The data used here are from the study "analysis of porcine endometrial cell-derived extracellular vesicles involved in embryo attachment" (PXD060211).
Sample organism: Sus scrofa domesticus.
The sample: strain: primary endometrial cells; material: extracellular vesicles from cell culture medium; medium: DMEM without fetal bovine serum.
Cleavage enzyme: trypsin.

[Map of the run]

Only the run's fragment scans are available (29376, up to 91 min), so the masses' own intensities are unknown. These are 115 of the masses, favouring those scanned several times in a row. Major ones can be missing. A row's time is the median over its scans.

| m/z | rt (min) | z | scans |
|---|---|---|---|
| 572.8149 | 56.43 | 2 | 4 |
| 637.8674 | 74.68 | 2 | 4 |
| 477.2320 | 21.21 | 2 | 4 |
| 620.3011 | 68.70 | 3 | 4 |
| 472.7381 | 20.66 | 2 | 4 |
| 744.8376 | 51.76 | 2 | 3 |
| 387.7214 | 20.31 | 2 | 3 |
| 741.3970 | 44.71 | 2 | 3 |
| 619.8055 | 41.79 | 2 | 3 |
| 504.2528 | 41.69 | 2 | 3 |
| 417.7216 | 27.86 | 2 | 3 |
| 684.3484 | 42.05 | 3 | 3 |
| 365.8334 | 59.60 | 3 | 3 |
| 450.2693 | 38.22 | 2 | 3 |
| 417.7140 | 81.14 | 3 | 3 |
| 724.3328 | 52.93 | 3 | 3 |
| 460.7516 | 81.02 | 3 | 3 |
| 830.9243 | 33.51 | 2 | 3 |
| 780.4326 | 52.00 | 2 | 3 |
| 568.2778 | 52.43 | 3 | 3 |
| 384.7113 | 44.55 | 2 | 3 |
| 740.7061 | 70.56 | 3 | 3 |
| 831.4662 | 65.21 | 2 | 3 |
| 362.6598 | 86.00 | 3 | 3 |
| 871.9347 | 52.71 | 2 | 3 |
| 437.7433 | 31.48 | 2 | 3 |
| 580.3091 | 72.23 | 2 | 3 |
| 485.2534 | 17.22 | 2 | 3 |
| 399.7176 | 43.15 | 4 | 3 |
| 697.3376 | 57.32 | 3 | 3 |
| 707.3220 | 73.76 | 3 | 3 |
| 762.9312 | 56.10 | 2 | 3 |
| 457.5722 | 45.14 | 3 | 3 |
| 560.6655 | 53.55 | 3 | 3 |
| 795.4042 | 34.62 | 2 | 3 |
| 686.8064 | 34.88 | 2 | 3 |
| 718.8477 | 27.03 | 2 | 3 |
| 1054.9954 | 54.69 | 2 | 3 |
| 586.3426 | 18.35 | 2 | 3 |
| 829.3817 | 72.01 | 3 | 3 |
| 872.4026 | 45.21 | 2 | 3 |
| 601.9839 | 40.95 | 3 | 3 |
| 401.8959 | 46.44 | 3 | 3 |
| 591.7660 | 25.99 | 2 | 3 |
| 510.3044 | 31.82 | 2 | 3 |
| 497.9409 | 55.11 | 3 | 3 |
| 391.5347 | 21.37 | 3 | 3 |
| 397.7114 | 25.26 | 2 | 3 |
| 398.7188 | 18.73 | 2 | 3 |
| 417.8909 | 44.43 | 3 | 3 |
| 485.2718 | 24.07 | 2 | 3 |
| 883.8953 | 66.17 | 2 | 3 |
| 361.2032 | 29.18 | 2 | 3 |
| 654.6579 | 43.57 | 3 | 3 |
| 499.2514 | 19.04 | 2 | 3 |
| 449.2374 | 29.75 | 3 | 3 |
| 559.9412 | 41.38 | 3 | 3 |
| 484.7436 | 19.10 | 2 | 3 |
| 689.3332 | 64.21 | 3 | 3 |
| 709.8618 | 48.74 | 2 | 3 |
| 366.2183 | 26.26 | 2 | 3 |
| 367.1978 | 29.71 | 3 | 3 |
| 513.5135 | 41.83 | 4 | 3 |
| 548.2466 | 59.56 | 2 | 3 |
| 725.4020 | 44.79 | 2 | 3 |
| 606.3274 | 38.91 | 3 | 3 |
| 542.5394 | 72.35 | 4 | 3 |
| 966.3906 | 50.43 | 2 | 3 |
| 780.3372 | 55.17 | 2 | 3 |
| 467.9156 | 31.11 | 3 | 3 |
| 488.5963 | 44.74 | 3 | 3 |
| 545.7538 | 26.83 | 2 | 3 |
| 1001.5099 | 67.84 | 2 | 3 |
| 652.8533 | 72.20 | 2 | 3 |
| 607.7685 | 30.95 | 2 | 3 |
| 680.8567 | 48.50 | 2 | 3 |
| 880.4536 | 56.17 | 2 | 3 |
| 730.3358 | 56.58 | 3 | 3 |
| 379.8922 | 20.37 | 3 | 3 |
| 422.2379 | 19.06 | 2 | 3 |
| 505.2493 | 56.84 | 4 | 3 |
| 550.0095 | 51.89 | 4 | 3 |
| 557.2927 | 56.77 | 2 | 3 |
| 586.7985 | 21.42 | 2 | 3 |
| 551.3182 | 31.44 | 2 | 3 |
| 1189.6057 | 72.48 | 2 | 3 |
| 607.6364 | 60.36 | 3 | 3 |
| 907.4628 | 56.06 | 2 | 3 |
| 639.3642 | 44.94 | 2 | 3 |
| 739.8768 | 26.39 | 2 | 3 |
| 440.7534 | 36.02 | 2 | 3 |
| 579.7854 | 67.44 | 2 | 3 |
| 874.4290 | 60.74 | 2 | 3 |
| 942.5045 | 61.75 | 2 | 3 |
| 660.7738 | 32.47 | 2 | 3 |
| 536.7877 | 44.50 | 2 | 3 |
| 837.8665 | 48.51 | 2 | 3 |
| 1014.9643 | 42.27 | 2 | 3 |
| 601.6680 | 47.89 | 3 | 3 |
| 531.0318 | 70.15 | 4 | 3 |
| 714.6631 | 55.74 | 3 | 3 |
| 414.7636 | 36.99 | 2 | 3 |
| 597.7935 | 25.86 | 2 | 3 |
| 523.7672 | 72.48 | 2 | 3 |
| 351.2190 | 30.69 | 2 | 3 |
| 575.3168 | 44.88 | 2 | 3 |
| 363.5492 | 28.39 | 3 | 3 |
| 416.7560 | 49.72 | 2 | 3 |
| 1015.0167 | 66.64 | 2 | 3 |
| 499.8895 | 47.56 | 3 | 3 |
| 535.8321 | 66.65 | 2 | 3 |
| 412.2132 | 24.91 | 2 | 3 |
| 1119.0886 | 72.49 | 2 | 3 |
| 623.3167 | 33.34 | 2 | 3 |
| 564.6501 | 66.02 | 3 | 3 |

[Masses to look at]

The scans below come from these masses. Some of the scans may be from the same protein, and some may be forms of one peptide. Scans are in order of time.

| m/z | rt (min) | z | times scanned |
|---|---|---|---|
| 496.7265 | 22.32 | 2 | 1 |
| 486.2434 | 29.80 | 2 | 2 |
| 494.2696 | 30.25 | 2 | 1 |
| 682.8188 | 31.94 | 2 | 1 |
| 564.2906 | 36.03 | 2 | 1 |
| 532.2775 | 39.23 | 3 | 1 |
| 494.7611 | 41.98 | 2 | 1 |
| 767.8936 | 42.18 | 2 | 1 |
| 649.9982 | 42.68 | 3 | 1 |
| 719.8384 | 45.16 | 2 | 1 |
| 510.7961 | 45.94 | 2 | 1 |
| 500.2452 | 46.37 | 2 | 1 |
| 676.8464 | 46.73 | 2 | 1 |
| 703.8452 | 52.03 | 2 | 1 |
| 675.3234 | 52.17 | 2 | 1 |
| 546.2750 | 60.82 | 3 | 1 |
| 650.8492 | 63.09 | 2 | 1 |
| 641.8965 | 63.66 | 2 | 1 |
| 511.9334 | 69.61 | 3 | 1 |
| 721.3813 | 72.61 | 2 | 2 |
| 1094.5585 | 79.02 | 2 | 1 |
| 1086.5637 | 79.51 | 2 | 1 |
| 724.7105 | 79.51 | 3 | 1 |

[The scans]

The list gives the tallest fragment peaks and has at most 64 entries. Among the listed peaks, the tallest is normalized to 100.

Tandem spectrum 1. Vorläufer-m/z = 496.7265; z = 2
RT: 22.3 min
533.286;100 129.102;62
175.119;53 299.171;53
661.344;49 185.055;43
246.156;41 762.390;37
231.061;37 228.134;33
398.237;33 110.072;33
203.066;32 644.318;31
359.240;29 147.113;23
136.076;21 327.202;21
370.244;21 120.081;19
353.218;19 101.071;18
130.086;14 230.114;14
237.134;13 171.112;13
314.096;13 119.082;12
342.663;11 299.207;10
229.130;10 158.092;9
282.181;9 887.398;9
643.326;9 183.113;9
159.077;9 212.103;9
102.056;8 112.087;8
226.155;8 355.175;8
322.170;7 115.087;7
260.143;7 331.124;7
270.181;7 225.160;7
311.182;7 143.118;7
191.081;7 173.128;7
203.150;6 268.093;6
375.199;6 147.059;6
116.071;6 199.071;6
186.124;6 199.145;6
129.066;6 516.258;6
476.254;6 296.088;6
Ions assigned: y4 at 533.286, y1 at 175.119, y5 at 661.344, y2 at 246.156, y6 at 762.390, b2 at 231.061, a2 at 203.066, y5-NH3 at 644.318, y3 at 359.240, immonium Q at 101.071, b3-H2O at 314.096, y2-NH3 at 229.130, y1-NH3 at 158.092, immonium R-NH3 at 112.087, y4-NH3 at 516.258
Peptide call: DDTQC[+71.0371]LAR
Conf.: very likely
Could also be: none
Source protein: Serotransferrin (TF, P09571)

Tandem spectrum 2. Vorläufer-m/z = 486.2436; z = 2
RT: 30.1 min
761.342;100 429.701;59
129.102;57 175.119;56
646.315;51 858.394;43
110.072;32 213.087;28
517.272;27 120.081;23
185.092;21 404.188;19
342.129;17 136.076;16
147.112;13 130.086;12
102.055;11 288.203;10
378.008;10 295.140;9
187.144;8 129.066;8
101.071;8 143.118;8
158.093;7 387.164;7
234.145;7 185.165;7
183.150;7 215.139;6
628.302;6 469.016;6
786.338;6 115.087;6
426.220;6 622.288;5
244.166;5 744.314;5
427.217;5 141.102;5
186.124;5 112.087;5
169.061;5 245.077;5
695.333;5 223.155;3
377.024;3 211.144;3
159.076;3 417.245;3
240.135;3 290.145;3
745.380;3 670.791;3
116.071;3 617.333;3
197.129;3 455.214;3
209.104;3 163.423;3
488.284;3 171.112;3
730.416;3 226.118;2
Ions assigned: y6 at 761.342, y7++ at 429.701, y1 at 175.119, y5 at 646.315, y7 at 858.394, int(PD) at 213.087, y4 at 517.272, int(PD-CO) at 185.092, y3 at 404.188, int(PDE) at 342.129, immonium E at 102.055, y1-NH3 at 158.093, y3-NH3 at 387.164, a2 at 183.150, y5-H2O at 628.302, y6-NH3 at 744.314, a4 at 427.217, immonium R-NH3 at 112.087, int(DE) at 245.077, b2 at 211.144, y2 at 290.145, b4 at 455.214
Peptide call: IPDEINDR
Conf.: near certain
Could also be: none
Source protein: Programmed cell death protein 10 (PDCD10, A0A8D1EK16)

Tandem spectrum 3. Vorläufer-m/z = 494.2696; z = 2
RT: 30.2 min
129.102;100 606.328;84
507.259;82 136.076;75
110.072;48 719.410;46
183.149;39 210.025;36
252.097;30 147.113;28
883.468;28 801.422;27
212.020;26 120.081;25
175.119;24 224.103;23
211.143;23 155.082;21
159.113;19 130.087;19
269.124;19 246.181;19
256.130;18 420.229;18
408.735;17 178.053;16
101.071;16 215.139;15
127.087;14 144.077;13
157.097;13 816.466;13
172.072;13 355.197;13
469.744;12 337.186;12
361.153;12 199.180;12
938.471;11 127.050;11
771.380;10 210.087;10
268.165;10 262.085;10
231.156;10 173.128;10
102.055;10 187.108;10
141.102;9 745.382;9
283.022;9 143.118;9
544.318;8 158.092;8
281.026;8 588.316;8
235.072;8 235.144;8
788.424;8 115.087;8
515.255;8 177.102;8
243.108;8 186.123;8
Ions assigned: y1-H2O at 129.102, y5 at 606.328, y4 at 507.259, y6 at 719.410, b3-NH3 at 252.097, y1 at 147.113, y1-NH3 at 130.087, b3 at 269.124, y2 at 246.181, y3 at 420.229, y7++ at 408.735, a2 at 144.077, y7 at 816.466, b2 at 172.072, int(VSC[+71.0371]) at 361.153, int(GPL) at 268.165, y5-H2O at 588.316
Peptide call: NGPLVSC[+71.0371]VK
Conf.: very likely
Could also be: none
Source protein: Serotransferrin (TF, P09571)

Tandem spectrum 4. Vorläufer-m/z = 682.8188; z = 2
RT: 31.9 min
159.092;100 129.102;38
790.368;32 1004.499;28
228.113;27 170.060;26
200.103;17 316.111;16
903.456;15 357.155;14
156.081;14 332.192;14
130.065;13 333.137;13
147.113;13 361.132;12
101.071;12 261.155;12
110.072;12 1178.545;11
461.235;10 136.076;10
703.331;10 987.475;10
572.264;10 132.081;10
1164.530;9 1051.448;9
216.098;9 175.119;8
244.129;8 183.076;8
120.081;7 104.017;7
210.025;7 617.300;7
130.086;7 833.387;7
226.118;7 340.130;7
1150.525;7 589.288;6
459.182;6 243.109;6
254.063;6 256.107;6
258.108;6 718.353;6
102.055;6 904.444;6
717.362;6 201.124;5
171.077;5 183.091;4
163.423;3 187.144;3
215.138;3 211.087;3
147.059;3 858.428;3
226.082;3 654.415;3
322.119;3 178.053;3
Ions assigned: immonium W at 159.092, y1-H2O at 129.102, y7 at 790.368, y9 at 1004.499, y8 at 903.456, y3 at 332.192, a2 at 333.137, y1 at 147.113, b2 at 361.132, immonium Q at 101.071, y2 at 261.155, y10 at 1178.545, y4 at 461.235, y6 at 703.331, y9-NH3 at 987.475, y5-NH3 at 572.264, y2-NH3 at 244.129, y1-NH3 at 130.086, y5 at 589.288, int(SNQE) at 459.182, int(NQ) at 243.109, int(QE) at 258.108, immonium E at 102.055, int(IS) at 201.124, int(TI-CO) at 187.144, int(TI) at 215.138
Peptide call: WC[+71.0371]TISNQEANK
Conf.: very likely
Could also be: none
Source protein: Serotransferrin (TF, P09571)

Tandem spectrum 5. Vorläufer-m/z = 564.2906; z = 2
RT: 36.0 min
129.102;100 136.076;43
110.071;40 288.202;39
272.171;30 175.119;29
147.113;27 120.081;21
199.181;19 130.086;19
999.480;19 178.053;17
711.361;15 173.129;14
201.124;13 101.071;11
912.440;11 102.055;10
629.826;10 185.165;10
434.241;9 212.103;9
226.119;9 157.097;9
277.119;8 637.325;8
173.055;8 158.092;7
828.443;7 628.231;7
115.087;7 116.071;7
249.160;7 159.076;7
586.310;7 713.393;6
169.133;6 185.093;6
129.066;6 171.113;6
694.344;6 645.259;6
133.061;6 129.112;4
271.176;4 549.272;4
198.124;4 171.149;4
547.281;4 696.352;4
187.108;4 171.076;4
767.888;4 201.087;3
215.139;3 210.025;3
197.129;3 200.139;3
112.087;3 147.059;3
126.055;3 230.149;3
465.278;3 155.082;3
Ions assigned: y1-H2O at 129.102, immonium Y at 136.076, y1 at 147.113, y1-NH3 at 130.086, y8 at 999.480, y7 at 912.440, y3 at 434.241, b6 at 694.344, y4 at 549.272, b2-H2O at 198.124
Peptide call: KSSYLDC[+71.0371]IK
Conf.: very likely
Could also be: none
Source protein: Serotransferrin (TF, P09571)

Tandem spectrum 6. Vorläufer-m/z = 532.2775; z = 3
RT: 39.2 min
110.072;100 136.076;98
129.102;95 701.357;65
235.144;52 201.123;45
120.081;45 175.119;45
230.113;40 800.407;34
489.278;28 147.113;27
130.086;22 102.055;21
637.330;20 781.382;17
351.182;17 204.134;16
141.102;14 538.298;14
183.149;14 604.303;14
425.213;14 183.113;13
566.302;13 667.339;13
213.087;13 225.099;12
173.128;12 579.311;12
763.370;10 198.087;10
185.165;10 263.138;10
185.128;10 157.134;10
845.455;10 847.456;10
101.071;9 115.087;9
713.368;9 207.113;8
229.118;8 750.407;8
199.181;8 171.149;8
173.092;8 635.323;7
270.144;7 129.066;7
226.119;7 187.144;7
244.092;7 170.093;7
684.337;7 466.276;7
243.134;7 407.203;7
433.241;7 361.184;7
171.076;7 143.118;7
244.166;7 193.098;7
Ions assigned: immonium H at 110.072, y6 at 701.357, y1 at 175.119, y4 at 489.278, immonium E at 102.055, b7 at 781.382, y6++ at 351.182, b5 at 538.298, y5 at 604.303, b4 at 425.213, b6 at 667.339, b2 at 225.099, b7-H2O at 763.370, y6-NH3 at 684.337, b4-H2O at 407.203, y3 at 361.184
Peptide call: HSTVLENLPDKADR
Conf.: near certain
Could also be: none
Source protein: Serotransferrin (TF, P09571)

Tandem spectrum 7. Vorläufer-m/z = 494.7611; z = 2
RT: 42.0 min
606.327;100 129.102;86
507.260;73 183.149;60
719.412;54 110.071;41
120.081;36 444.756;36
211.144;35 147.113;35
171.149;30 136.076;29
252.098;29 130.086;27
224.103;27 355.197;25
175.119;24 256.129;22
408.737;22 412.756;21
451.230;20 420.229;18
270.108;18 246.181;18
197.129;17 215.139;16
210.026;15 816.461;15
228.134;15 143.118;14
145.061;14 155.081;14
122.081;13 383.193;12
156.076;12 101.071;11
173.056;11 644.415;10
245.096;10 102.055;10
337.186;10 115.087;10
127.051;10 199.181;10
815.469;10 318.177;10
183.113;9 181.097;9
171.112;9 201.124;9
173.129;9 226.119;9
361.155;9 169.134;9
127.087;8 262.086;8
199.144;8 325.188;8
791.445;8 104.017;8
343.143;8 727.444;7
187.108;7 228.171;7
Relative to scan 3, this peptide measures about 0.98 Da heavier. The peaks in common include that scan's y1, y2, y3, y4, y5, y6, y7 and y7++. Moved by the same mass: scan 3's b2 to 173.056, b3 to 270.108.
Ions assigned: y5 at 606.327, y1-H2O at 129.102, y4 at 507.260, y6 at 719.412, y1 at 147.113, b3-H2O at 252.098, y1-NH3 at 130.086, a4 at 355.197, y7++ at 408.737, y3 at 420.229, b3 at 270.108, y2 at 246.181, y7 at 816.461, a2 at 145.061, b4 at 383.193, b2 at 173.056, int(VSC[+71.0371]) at 361.155, int(VSC[+71.0371]-H2O) at 343.143, y2-H2O at 228.171
Peptide call: N[+0.9840]GPLVSC[+71.0371]VK
Conf.: very likely
Could also be: none
Source protein: Serotransferrin (TF, P09571)

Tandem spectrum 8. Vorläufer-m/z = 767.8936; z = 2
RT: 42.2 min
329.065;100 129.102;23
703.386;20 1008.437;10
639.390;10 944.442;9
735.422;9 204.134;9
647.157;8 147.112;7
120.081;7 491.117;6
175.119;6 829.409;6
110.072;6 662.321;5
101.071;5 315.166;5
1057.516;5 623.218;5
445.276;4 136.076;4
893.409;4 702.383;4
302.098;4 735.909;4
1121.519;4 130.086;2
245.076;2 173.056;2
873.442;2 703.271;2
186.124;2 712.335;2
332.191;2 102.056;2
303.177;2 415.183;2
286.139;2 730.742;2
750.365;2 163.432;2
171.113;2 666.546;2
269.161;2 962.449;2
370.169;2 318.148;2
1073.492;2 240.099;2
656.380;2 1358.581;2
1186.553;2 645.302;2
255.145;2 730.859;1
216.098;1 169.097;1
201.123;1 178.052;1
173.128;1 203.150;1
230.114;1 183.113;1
Ions assigned: y1-H2O at 129.102, b8-H2O at 944.442, y2 at 204.134, y1 at 147.112, immonium F at 120.081, b6 at 662.321, immonium Q at 101.071, y3-NH3 at 315.166, y4 at 445.276, y1-NH3 at 130.086, y7 at 873.442, b2 at 186.124, y3 at 332.191, b8 at 962.449, b4-NH3 at 370.169, b9-NH3 at 1073.492, b10-NH3 at 1186.553, b6-NH3 at 645.302, b3-H2O at 255.145, b2-NH3 at 169.097
Peptide call: KGSNFQWNQLQGK
Conf.: near certain
Could also be: none
Source protein: Serotransferrin (TF, P09571)

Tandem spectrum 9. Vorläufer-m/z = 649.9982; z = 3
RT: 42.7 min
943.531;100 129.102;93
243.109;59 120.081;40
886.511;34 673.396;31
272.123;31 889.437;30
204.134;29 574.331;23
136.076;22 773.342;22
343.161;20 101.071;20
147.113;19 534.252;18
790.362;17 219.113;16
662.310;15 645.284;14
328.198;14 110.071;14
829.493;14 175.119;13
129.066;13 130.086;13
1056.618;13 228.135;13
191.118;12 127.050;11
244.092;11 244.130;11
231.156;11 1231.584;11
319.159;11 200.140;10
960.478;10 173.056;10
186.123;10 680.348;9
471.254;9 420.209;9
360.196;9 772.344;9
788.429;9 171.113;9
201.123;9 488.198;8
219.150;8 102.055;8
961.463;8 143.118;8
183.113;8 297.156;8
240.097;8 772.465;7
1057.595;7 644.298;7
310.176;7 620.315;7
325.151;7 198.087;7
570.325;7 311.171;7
Ions assigned: y1-H2O at 129.102, immonium F at 120.081, b3 at 272.123, y8 at 889.437, y2 at 204.134, y7-NH3 at 773.342, b4 at 343.161, immonium Q at 101.071, y1 at 147.113, y5 at 534.252, y7 at 790.362, y6 at 662.310, y6-NH3 at 645.284, y1-NH3 at 130.086, a3 at 244.130, y11 at 1231.584, y3 at 319.159, b9 at 960.478, b2 at 173.056, y2-H2O at 186.123, y12++ at 680.348, int(VKDQ) at 471.254, y4 at 420.209, y6-H2O at 644.298, b4-H2O at 325.151
Peptide call: GDVAFVKDQVVQQNTDGK
Conf.: near certain
Could also be: none
Source protein: Serotransferrin (TF, P09571)

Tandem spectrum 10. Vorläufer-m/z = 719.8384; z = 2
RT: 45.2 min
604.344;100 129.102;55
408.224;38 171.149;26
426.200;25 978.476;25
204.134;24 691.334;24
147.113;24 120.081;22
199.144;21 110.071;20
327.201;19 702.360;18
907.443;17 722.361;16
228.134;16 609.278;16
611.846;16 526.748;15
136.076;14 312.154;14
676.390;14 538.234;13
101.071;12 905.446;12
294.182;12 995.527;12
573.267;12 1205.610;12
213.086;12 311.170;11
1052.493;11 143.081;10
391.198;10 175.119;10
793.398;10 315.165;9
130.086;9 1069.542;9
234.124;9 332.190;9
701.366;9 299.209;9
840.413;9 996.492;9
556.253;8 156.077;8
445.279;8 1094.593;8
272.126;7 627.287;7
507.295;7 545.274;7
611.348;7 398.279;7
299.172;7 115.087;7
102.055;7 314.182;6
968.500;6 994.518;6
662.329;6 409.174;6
Compared with scan 8, this peptide measures about 96.11 Da lighter. Recurring here: that scan's y1, y2, y3 and y4.
Ions assigned: y1-H2O at 129.102, y2 at 204.134, y11++ at 691.334, y1 at 147.113, immonium F at 120.081, immonium Q at 101.071, y7 at 905.446, y3-NH3 at 315.165, y1-NH3 at 130.086, y3 at 332.190, y4 at 445.279, y3-H2O at 314.182
Peptide call: GSNFQW[+31.9898]NQLQGK
Conf.: very likely
Could also be: none
Source protein: Serotransferrin (TF, P09571)

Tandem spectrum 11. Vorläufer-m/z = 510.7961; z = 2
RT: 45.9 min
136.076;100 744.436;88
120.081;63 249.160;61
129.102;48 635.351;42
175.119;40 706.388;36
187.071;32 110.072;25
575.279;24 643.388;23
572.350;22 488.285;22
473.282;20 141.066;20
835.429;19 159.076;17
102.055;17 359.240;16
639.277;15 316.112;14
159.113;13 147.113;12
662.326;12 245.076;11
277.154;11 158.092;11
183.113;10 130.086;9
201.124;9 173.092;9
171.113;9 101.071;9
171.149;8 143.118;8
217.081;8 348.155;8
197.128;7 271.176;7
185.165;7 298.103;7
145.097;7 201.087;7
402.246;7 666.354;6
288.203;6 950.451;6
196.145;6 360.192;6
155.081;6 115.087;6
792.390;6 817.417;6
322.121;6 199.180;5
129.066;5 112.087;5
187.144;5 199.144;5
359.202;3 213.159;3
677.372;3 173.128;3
Ions assigned: immonium Y at 136.076, y7 at 744.436, a2 at 249.160, y1 at 175.119, y6 at 643.388, y5 at 572.350, y4 at 473.282, b2 at 277.154, y1-NH3 at 158.092, y2-NH3 at 271.176, y3 at 402.246, y2 at 288.203, b3-H2O at 360.192, immonium R-NH3 at 112.087
Peptide call: YITAVANLR
Conf.: near certain
Could also be: none
Source protein: Serotransferrin (TF, P09571)

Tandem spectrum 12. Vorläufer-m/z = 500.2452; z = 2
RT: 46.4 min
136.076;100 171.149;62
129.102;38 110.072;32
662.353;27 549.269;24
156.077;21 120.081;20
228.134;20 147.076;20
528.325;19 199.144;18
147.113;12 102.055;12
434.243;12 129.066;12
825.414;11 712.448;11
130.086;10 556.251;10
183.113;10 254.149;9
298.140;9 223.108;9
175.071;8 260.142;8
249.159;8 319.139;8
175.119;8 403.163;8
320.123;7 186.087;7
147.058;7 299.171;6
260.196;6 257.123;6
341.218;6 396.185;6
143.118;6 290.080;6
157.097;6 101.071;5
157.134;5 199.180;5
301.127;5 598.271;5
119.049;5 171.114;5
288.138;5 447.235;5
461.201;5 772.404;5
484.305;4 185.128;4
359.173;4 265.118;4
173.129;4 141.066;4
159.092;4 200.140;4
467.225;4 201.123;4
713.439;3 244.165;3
Against scan 5, the neutral mass is about 128.09 Da lighter. The peaks in common include that scan's y1, y3 and y4.
Ions assigned: immonium Y at 136.076, y1-H2O at 129.102, y5 at 662.353, y4 at 549.269, a2 at 147.076, y1 at 147.113, y3 at 434.243, y6 at 825.414, y1-NH3 at 130.086, b2 at 175.071, int(LDC[+71.0371]) at 403.163, b3-H2O at 320.123, y2 at 260.196
Peptide call: SSYLDC[+71.0371]IK
Conf.: very likely
Could also be: none
Source protein: Serotransferrin (TF, P09571)

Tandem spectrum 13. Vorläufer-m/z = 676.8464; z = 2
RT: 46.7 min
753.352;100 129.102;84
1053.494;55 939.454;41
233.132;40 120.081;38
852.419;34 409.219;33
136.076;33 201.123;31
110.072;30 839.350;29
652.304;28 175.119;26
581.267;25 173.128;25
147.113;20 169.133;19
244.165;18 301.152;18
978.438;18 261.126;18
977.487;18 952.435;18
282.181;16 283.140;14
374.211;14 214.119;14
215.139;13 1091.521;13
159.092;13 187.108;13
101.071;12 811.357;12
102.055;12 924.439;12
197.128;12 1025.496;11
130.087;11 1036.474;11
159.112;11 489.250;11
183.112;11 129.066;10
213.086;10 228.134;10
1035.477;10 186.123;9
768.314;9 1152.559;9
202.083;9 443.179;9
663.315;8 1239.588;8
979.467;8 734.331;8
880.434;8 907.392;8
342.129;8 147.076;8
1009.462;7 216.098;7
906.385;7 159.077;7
Ions assigned: y7 at 753.352, y10 at 1053.494, y9 at 939.454, y8 at 852.419, y3 at 409.219, immonium Y at 136.076, b2 at 201.123, y6 at 652.304, y1 at 175.119, y5 at 581.267, a2 at 173.128, int(SVN) at 301.152, b3-H2O at 282.181, int(SVN-H2O) at 283.140, int(VN) at 214.119, int(SV) at 187.108, int(AG-CO) at 101.071, y10-NH3 at 1036.474, int(SV-CO) at 159.112, b2-H2O at 183.112, int(AG) at 129.066, y10-H2O at 1035.477, int(VN-CO) at 186.123, y11 at 1152.559, int(NS) at 202.083, y12 at 1239.588
Peptide call: LSVNSVTAGDYAR
Conf.: near certain
Could also be: none
Source protein: Translin (TSN, A0A8D1G2Q6)

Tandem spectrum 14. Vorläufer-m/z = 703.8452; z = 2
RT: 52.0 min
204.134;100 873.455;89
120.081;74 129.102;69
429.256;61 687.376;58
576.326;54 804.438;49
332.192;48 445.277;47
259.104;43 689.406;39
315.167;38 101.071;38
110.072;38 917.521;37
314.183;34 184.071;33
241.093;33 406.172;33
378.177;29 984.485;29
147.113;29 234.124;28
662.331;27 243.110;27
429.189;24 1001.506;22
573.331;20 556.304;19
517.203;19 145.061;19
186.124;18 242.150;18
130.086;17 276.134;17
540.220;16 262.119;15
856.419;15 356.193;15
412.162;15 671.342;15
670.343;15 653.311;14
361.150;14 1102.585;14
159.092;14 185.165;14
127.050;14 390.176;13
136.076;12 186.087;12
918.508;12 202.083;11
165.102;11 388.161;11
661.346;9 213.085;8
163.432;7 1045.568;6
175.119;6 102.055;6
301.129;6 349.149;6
Against scan 10, the neutral mass is about 31.99 Da lighter. Recurring here: scan 10's y1, y2, y3 and y4. Moved by the same mass: scan 10's y7 to 873.455.
Ions assigned: y2 at 204.134, y7 at 873.455, immonium F at 120.081, y1-H2O at 129.102, y6 at 687.376, y3 at 332.192, y4 at 445.277, b3 at 259.104, y3-NH3 at 315.167, immonium Q at 101.071, y3-H2O at 314.183, int(SN-H2O) at 184.071, b3-H2O at 241.093, b4 at 406.172, a4 at 378.177, y8-NH3 at 984.485, y1 at 147.113, int(NF-CO) at 234.124, int(NQ) at 243.110, int(QWN) at 429.189, y5 at 573.331, y5-NH3 at 556.304, b5-NH3 at 517.203, b2 at 145.061, y2-H2O at 186.124, int(QL) at 242.150, y1-NH3 at 130.086, int(FQ) at 276.134, int(NF) at 262.119, int(NQL) at 356.193, immonium W at 159.092, b2-H2O at 127.050, int(NFQ) at 390.176, int(QG) at 186.087, int(SN) at 202.083, b4-H2O at 388.161, int(WN) at 301.129, int(SNF) at 349.149
Peptide call: GSNFQWNQLQGK
Conf.: near certain
Could also be: none
Source protein: Serotransferrin (TF, P09571)

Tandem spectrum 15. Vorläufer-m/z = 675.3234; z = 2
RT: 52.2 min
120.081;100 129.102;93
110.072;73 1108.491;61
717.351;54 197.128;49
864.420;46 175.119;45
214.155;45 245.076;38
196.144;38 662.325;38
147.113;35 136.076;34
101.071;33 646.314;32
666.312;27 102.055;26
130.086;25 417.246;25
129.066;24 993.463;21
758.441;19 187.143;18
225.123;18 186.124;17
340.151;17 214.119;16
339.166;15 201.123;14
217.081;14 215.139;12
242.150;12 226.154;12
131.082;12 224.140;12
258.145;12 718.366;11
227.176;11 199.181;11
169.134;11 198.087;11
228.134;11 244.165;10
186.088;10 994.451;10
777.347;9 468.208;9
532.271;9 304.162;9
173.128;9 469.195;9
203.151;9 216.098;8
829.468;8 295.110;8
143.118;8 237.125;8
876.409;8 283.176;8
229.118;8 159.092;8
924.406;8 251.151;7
Ions assigned: immonium F at 120.081, y9 at 1108.491, y6 at 717.351, y7 at 864.420, y1 at 175.119, a2 at 214.155, int(DE) at 245.076, a1 at 101.071, y5 at 646.314, prec-H2O++ at 666.312, immonium E at 102.055, y3 at 417.246, y8 at 993.463, b2-NH3 at 225.123, b3-NH3 at 340.151, b3-H2O at 339.166, int(ID-CO) at 201.123, int(DE-CO) at 217.081, b2 at 242.150, b2-H2O at 224.140, int(AN) at 186.088, b4-H2O at 468.208, y4 at 532.271, y2 at 304.162, b4-NH3 at 469.195, int(ID) at 229.118
Peptide call: QIDEFANDIER
Conf.: near certain
Could also be: none
Source protein: Dehydrogenase/reductase SDR family member 6 (BDH2, A0A8D1NLI5)

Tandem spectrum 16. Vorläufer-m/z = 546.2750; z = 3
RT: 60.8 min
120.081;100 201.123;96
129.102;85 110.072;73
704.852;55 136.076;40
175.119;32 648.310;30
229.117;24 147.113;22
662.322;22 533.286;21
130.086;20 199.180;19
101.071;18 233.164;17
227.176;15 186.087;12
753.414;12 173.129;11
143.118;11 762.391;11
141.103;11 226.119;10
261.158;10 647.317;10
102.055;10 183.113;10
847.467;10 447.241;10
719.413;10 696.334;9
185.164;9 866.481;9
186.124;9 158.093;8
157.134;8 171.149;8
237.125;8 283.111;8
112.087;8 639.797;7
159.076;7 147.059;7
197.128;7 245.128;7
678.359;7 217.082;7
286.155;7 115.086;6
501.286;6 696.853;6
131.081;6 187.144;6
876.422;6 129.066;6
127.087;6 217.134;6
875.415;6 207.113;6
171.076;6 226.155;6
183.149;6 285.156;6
Against scan 1, this peptide measures about 644.36 Da heavier. The peaks in common include that scan's y1, y4 and y6.
Ions assigned: immonium F at 120.081, a2 at 201.123, y11++ at 704.852, y1 at 175.119, y10++ at 648.310, b2 at 229.117, y4 at 533.286, immonium Q at 101.071, y6 at 762.391, b11++ at 696.334, y1-NH3 at 158.093, immonium R-NH3 at 112.087, b10++ at 639.797
Peptide call: DLLFRDDTQC[+71.0371]LAR
Conf.: very likely
Could also be: none
Source protein: Serotransferrin (TF, P09571)

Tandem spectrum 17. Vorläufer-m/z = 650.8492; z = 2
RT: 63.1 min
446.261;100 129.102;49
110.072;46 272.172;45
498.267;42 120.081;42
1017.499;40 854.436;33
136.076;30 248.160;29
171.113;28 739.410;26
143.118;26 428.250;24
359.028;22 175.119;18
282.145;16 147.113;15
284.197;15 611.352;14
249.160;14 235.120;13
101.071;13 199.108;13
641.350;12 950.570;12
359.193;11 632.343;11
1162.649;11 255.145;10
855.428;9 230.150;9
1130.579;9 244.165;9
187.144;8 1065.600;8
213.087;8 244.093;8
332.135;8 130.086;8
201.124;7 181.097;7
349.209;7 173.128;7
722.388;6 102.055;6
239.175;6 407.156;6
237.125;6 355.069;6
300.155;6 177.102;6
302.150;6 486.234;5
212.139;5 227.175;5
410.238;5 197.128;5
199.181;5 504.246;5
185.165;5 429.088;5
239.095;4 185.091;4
Ions assigned: y2 at 272.172, y4 at 498.267, y8 at 1017.499, y7 at 854.436, immonium Y at 136.076, b2 at 171.113, y6 at 739.410, a2 at 143.118, y1 at 175.119, b3 at 284.197, y5 at 611.352, immonium Q at 101.071, y2-NH3 at 255.145, y9 at 1130.579, y6-NH3 at 722.388, immonium E at 102.055, int(YDQ) at 407.156
Peptide call: GLLYDQLPEPR
Conf.: near certain
Could also be: none
Source protein: Serotransferrin (TF, P09571)

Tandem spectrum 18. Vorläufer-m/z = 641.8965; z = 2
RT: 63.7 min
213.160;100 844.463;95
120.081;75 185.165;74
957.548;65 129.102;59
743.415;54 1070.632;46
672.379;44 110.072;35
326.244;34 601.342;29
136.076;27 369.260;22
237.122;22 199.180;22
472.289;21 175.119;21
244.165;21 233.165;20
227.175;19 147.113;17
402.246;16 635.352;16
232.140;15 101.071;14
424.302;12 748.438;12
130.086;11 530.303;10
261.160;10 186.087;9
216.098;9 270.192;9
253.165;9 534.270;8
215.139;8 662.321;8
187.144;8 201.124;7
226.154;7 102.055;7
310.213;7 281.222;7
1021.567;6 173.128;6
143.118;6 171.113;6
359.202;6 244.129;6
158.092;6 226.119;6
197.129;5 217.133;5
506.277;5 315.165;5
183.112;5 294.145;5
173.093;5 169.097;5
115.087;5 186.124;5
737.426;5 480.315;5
Ions assigned: b2 at 213.160, y9 at 844.463, a2 at 185.165, y10 at 957.548, y8 at 743.415, y11 at 1070.632, y7 at 672.379, b3 at 326.244, y6 at 601.342, int(II-CO) at 199.180, y1 at 175.119, int(II) at 227.175, y4 at 402.246, y2 at 232.140, immonium Q at 101.071, y5 at 530.303, int(QG) at 186.087, int(LT) at 215.139, int(LT-CO) at 187.144, int(GI-CO) at 143.118, int(GI) at 171.113, int(TAA) at 244.129, y1-NH3 at 158.092, int(TAA-H2O) at 226.119, int(LT-H2O) at 197.129, int(TAAA) at 315.165, int(TA) at 173.093
Peptide call: VIILTAAAQGIGR
Conf.: near certain
Could also be: none
Source protein: Dehydrogenase/reductase SDR family member 6 (BDH2, A0A8D1NLI5)

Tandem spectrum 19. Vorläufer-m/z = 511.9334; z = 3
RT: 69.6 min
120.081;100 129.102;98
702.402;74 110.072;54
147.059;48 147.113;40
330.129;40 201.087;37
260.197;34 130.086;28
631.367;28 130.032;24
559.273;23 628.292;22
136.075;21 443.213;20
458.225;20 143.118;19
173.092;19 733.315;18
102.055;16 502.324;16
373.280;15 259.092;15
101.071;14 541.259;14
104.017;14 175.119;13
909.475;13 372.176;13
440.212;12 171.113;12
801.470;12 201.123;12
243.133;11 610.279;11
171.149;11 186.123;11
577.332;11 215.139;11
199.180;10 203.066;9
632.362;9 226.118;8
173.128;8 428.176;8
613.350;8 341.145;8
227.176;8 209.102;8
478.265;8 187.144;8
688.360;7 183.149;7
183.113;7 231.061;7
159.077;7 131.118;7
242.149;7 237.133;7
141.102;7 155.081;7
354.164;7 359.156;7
Ions assigned: y1-H2O at 129.102, y6 at 702.402, y1 at 147.113, int(AEE) at 330.129, y2 at 260.197, y1-NH3 at 130.086, y5 at 631.367, b5 at 559.273, b8-H2O++ at 443.213, b4 at 458.225, b6 at 733.315, immonium E at 102.055, y4 at 502.324, y3 at 373.280, b5-H2O at 541.259, int(EEL) at 372.176, b4-H2O at 440.212, y7 at 801.470, a2 at 203.066, y5-H2O at 613.350, b3-H2O at 341.145, y3++ at 187.144, b2 at 231.061, int(EEL-H2O) at 354.164, b3 at 359.156
Peptide call: DDKVTC[+71.0371]VAEELLK
Conf.: very likely
Could also be: none
Source protein: Serotransferrin (TF, P09571)

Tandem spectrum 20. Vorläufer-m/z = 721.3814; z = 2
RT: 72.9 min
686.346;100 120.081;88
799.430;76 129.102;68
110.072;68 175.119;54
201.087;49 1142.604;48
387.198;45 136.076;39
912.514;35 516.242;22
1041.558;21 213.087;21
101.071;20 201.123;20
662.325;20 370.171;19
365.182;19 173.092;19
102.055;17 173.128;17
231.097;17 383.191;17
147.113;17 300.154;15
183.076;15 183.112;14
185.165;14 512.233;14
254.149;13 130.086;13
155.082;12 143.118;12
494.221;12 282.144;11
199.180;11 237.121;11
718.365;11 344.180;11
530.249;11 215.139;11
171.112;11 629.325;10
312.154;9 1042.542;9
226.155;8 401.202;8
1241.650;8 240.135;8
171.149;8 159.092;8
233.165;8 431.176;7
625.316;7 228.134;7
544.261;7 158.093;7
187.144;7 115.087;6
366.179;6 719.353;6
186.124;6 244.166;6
Ions assigned: y6 at 686.346, y7 at 799.430, y1 at 175.119, b2 at 201.087, y10 at 1142.604, y3 at 387.198, y8 at 912.514, y4 at 516.242, y9 at 1041.558, int(PD) at 213.087, int(VT) at 201.123, y3-NH3 at 370.171, a2 at 173.092, a1 at 102.055, int(VT-CO) at 173.128, int(TE) at 231.097, b4-H2O at 383.191, b3 at 300.154, b2-H2O at 183.076, int(VT-H2O) at 183.112, b5-H2O at 512.233, int(AV-CO) at 143.118, b3-H2O at 282.144, int(TEI) at 344.180, b5 at 530.249, int(AV) at 171.112, y5 at 629.325, b4 at 401.202, b6-H2O at 625.316, y1-NH3 at 158.093
Peptide call: EAVTEILGIEPDR
Conf.: near certain
Could also be: none
Source protein: Translin (TSN, A0A8D1G2Q6)

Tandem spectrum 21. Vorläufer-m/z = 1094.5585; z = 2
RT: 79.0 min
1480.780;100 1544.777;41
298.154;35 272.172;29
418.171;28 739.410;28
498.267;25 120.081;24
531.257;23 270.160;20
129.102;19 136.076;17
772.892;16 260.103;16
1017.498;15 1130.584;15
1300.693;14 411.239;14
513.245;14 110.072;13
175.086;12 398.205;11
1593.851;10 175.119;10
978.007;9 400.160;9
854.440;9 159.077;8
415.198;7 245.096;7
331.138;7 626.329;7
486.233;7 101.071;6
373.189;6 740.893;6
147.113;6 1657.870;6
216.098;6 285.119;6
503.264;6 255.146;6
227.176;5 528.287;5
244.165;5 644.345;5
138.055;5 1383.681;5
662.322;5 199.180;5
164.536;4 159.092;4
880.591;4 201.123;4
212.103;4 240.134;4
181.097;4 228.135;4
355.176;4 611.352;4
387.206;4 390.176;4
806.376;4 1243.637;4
Compared with scan 17, the neutral mass is about 887.42 Da heavier. The peaks in common include that scan's y1, y2, y4, y5, y6, y7, y8 and y9.
Ions assigned: y13-CH4SO at 1480.780, y13 at 1544.777, y2 at 272.172, b4 at 418.171, y6 at 739.410, y4 at 498.267, b5 at 531.257, immonium Y at 136.076, y13++ at 772.892, int(GW[+15.9949]) at 260.103, y8 at 1017.498, y9 at 1130.584, y11 at 1300.693, b5-H2O at 513.245, y1 at 175.119, y16-H2O++ at 978.007, b4-H2O at 400.160, y7 at 854.440, b2 at 159.077, int(IPM[+15.9949]G) at 415.198, int(PM[+15.9949]) at 245.096, int(AGW[+15.9949]) at 331.138, b6-H2O at 626.329, immonium Q at 101.071, int(GW[+15.9949]I) at 373.189, y13-CH4SO++ at 740.893, y14 at 1657.870, b3 at 216.098, a5 at 503.264, y2-NH3 at 255.146, int(II) at 227.176, int(PM[+15.9949]GLL) at 528.287, b6 at 644.345, int(II-CO) at 199.180, immonium W at 159.092, y5 at 611.352, a4 at 390.176
Peptide call: SAGW[+15.9949]IIPM[+15.9949]GLLYDQLPEPR
Conf.: very likely
Could also be: none
Source protein: Serotransferrin (TF, P09571)

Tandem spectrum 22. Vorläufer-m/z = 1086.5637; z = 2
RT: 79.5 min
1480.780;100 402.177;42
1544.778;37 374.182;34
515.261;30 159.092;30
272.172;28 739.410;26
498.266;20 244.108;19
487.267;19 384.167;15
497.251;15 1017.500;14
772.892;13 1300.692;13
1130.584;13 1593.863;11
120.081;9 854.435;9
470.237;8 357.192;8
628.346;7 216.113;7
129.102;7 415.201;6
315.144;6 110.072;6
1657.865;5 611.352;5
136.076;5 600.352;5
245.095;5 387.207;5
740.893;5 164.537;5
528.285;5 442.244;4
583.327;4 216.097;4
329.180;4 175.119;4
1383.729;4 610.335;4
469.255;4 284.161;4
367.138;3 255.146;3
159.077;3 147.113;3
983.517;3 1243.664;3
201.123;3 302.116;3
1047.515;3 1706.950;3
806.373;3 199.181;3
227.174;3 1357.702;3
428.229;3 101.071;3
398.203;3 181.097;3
Against scan 21, the neutral mass is about 15.99 Da lighter. Shared peaks include that scan's y6, y7, y8, y9, y11, y13, y13++ and y14. Shifted by that mass: that scan's b4 to 402.177, b5 to 515.261, b6 to 628.346.
Ions assigned: y13-CH4SO at 1480.780, b4 at 402.177, y13 at 1544.778, a4 at 374.182, b5 at 515.261, immonium W at 159.092, y2 at 272.172, y6 at 739.410, y4 at 498.266, int(GW) at 244.108, a5 at 487.267, b4-H2O at 384.167, b5-H2O at 497.251, y8 at 1017.500, y13++ at 772.892, y11 at 1300.692, y9 at 1130.584, y14-CH4SO at 1593.863, y7 at 854.435, int(GWI) at 357.192, b6 at 628.346, int(GW-CO) at 216.113, int(IPM[+15.9949]G) at 415.201, int(AGW) at 315.144, y14 at 1657.865, y5 at 611.352, immonium Y at 136.076, a6 at 600.352, int(PM[+15.9949]) at 245.095, y13-CH4SO++ at 740.893, int(PM[+15.9949]GLL) at 528.285, b3 at 216.097, y1 at 175.119, y12-CH4SO at 1383.729, b6-H2O at 610.335, y2-NH3 at 255.146, b2 at 159.077, y10 at 1243.664, int(PM[+15.9949]G) at 302.116, y15-CH4SO at 1706.950, int(II-CO) at 199.181, int(II) at 227.174, int(AGWI) at 428.229, immonium Q at 101.071
Peptide call: SAGWIIPM[+15.9949]GLLYDQLPEPR
Conf.: near certain
Could also be: none
Source protein: Serotransferrin (TF, P09571)

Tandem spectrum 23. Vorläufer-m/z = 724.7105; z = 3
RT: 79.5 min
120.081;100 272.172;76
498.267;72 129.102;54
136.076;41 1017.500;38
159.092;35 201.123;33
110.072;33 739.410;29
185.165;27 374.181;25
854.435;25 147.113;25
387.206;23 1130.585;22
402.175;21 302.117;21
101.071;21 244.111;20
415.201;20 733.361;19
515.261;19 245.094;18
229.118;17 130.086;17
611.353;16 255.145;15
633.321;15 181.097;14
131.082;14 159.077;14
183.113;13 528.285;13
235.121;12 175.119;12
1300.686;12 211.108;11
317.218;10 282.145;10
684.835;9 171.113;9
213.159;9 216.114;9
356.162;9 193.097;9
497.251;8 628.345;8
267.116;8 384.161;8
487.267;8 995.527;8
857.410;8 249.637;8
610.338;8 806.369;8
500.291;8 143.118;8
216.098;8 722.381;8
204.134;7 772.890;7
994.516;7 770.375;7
The same neutral mass as scan 22, in a different charge state and at about the same time. Recurring here: scan 22's y4, y5, y6, y7, y8, y9, y11 and y13++.
Ions assigned: y2 at 272.172, y4 at 498.267, immonium Y at 136.076, y8 at 1017.500, immonium W at 159.092, y6 at 739.410, a4 at 374.181, y7 at 854.435, y9 at 1130.585, b4 at 402.175, int(PM[+15.9949]G) at 302.117, immonium Q at 101.071, int(IPM[+15.9949]G) at 415.201, b5 at 515.261, int(PM[+15.9949]) at 245.094, y5 at 611.353, y2-NH3 at 255.145, a2 at 131.082, b2 at 159.077, int(PM[+15.9949]GLL) at 528.285, y1 at 175.119, y11 at 1300.686, int(GL) at 171.113, b5-H2O at 497.251, b6 at 628.345, a5 at 487.267, y4++ at 249.637, b6-H2O at 610.338, int(GL-CO) at 143.118, b3 at 216.098, y6-NH3 at 722.381, y13++ at 772.890
Peptide call: SAGWIIPM[+15.9949]GLLYDQLPEPR
Conf.: near certain
Could also be: none
Source protein: Serotransferrin (TF, P09571)

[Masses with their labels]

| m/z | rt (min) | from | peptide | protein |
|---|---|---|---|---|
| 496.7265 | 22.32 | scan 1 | DDTQC[+71.0371]LAR | TF |
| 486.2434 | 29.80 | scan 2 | IPDEINDR | PDCD10 |
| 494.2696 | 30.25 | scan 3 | NGPLVSC[+71.0371]VK | TF |
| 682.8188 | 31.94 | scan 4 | WC[+71.0371]TISNQEANK | TF |
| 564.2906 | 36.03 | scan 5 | KSSYLDC[+71.0371]IK | TF |
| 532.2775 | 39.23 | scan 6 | HSTVLENLPDKADR | TF |
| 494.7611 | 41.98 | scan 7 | N[+0.9840]GPLVSC[+71.0371]VK | TF |
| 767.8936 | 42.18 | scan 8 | KGSNFQWNQLQGK | TF |
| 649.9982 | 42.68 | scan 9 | GDVAFVKDQVVQQNTDGK | TF |
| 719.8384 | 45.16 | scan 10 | GSNFQW[+31.9898]NQLQGK | TF |
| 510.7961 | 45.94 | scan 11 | YITAVANLR | TF |
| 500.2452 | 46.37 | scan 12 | SSYLDC[+71.0371]IK | TF |
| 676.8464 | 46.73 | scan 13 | LSVNSVTAGDYAR | TSN |
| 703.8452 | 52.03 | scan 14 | GSNFQWNQLQGK | TF |
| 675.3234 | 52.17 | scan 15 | QIDEFANDIER | BDH2 |
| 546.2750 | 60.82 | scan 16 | DLLFRDDTQC[+71.0371]LAR | TF |
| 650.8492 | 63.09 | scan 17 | GLLYDQLPEPR | TF |
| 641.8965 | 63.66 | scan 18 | VIILTAAAQGIGR | BDH2 |
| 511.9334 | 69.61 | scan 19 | DDKVTC[+71.0371]VAEELLK | TF |
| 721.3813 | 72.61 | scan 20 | EAVTEILGIEPDR | TSN |
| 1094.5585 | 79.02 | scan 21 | SAGW[+15.9949]IIPM[+15.9949]GLLYDQLPEPR | TF |
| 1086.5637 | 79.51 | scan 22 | SAGWIIPM[+15.9949]GLLYDQLPEPR | TF |
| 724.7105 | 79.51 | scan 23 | SAGWIIPM[+15.9949]GLLYDQLPEPR | TF |

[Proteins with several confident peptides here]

- Scans 1, 3, 4, 5, 6, 7, 8, 9, 10, 11, 12, 14, 16, 17, 19, 21, 22 and 23: 14 peptides of Serotransferrin (TF, P09571). These scans cover residues 8-18, 32-49, 102-114, 124-142, 211-224, 537-554, 600-612, 637-649 and 663-671 of its 696 residues.
- Scans 13 and 20: 2 peptides of Translin (TSN, A0A8D1G2Q6). These scans cover residues 117-129 and 154-166 of its 257 residues.
- Scans 15 and 18: 2 peptides of Dehydrogenase/reductase SDR family member 6 (BDH2, A0A8D1NLI5). These scans cover residues 8-20 and 64-74 of its 245 residues.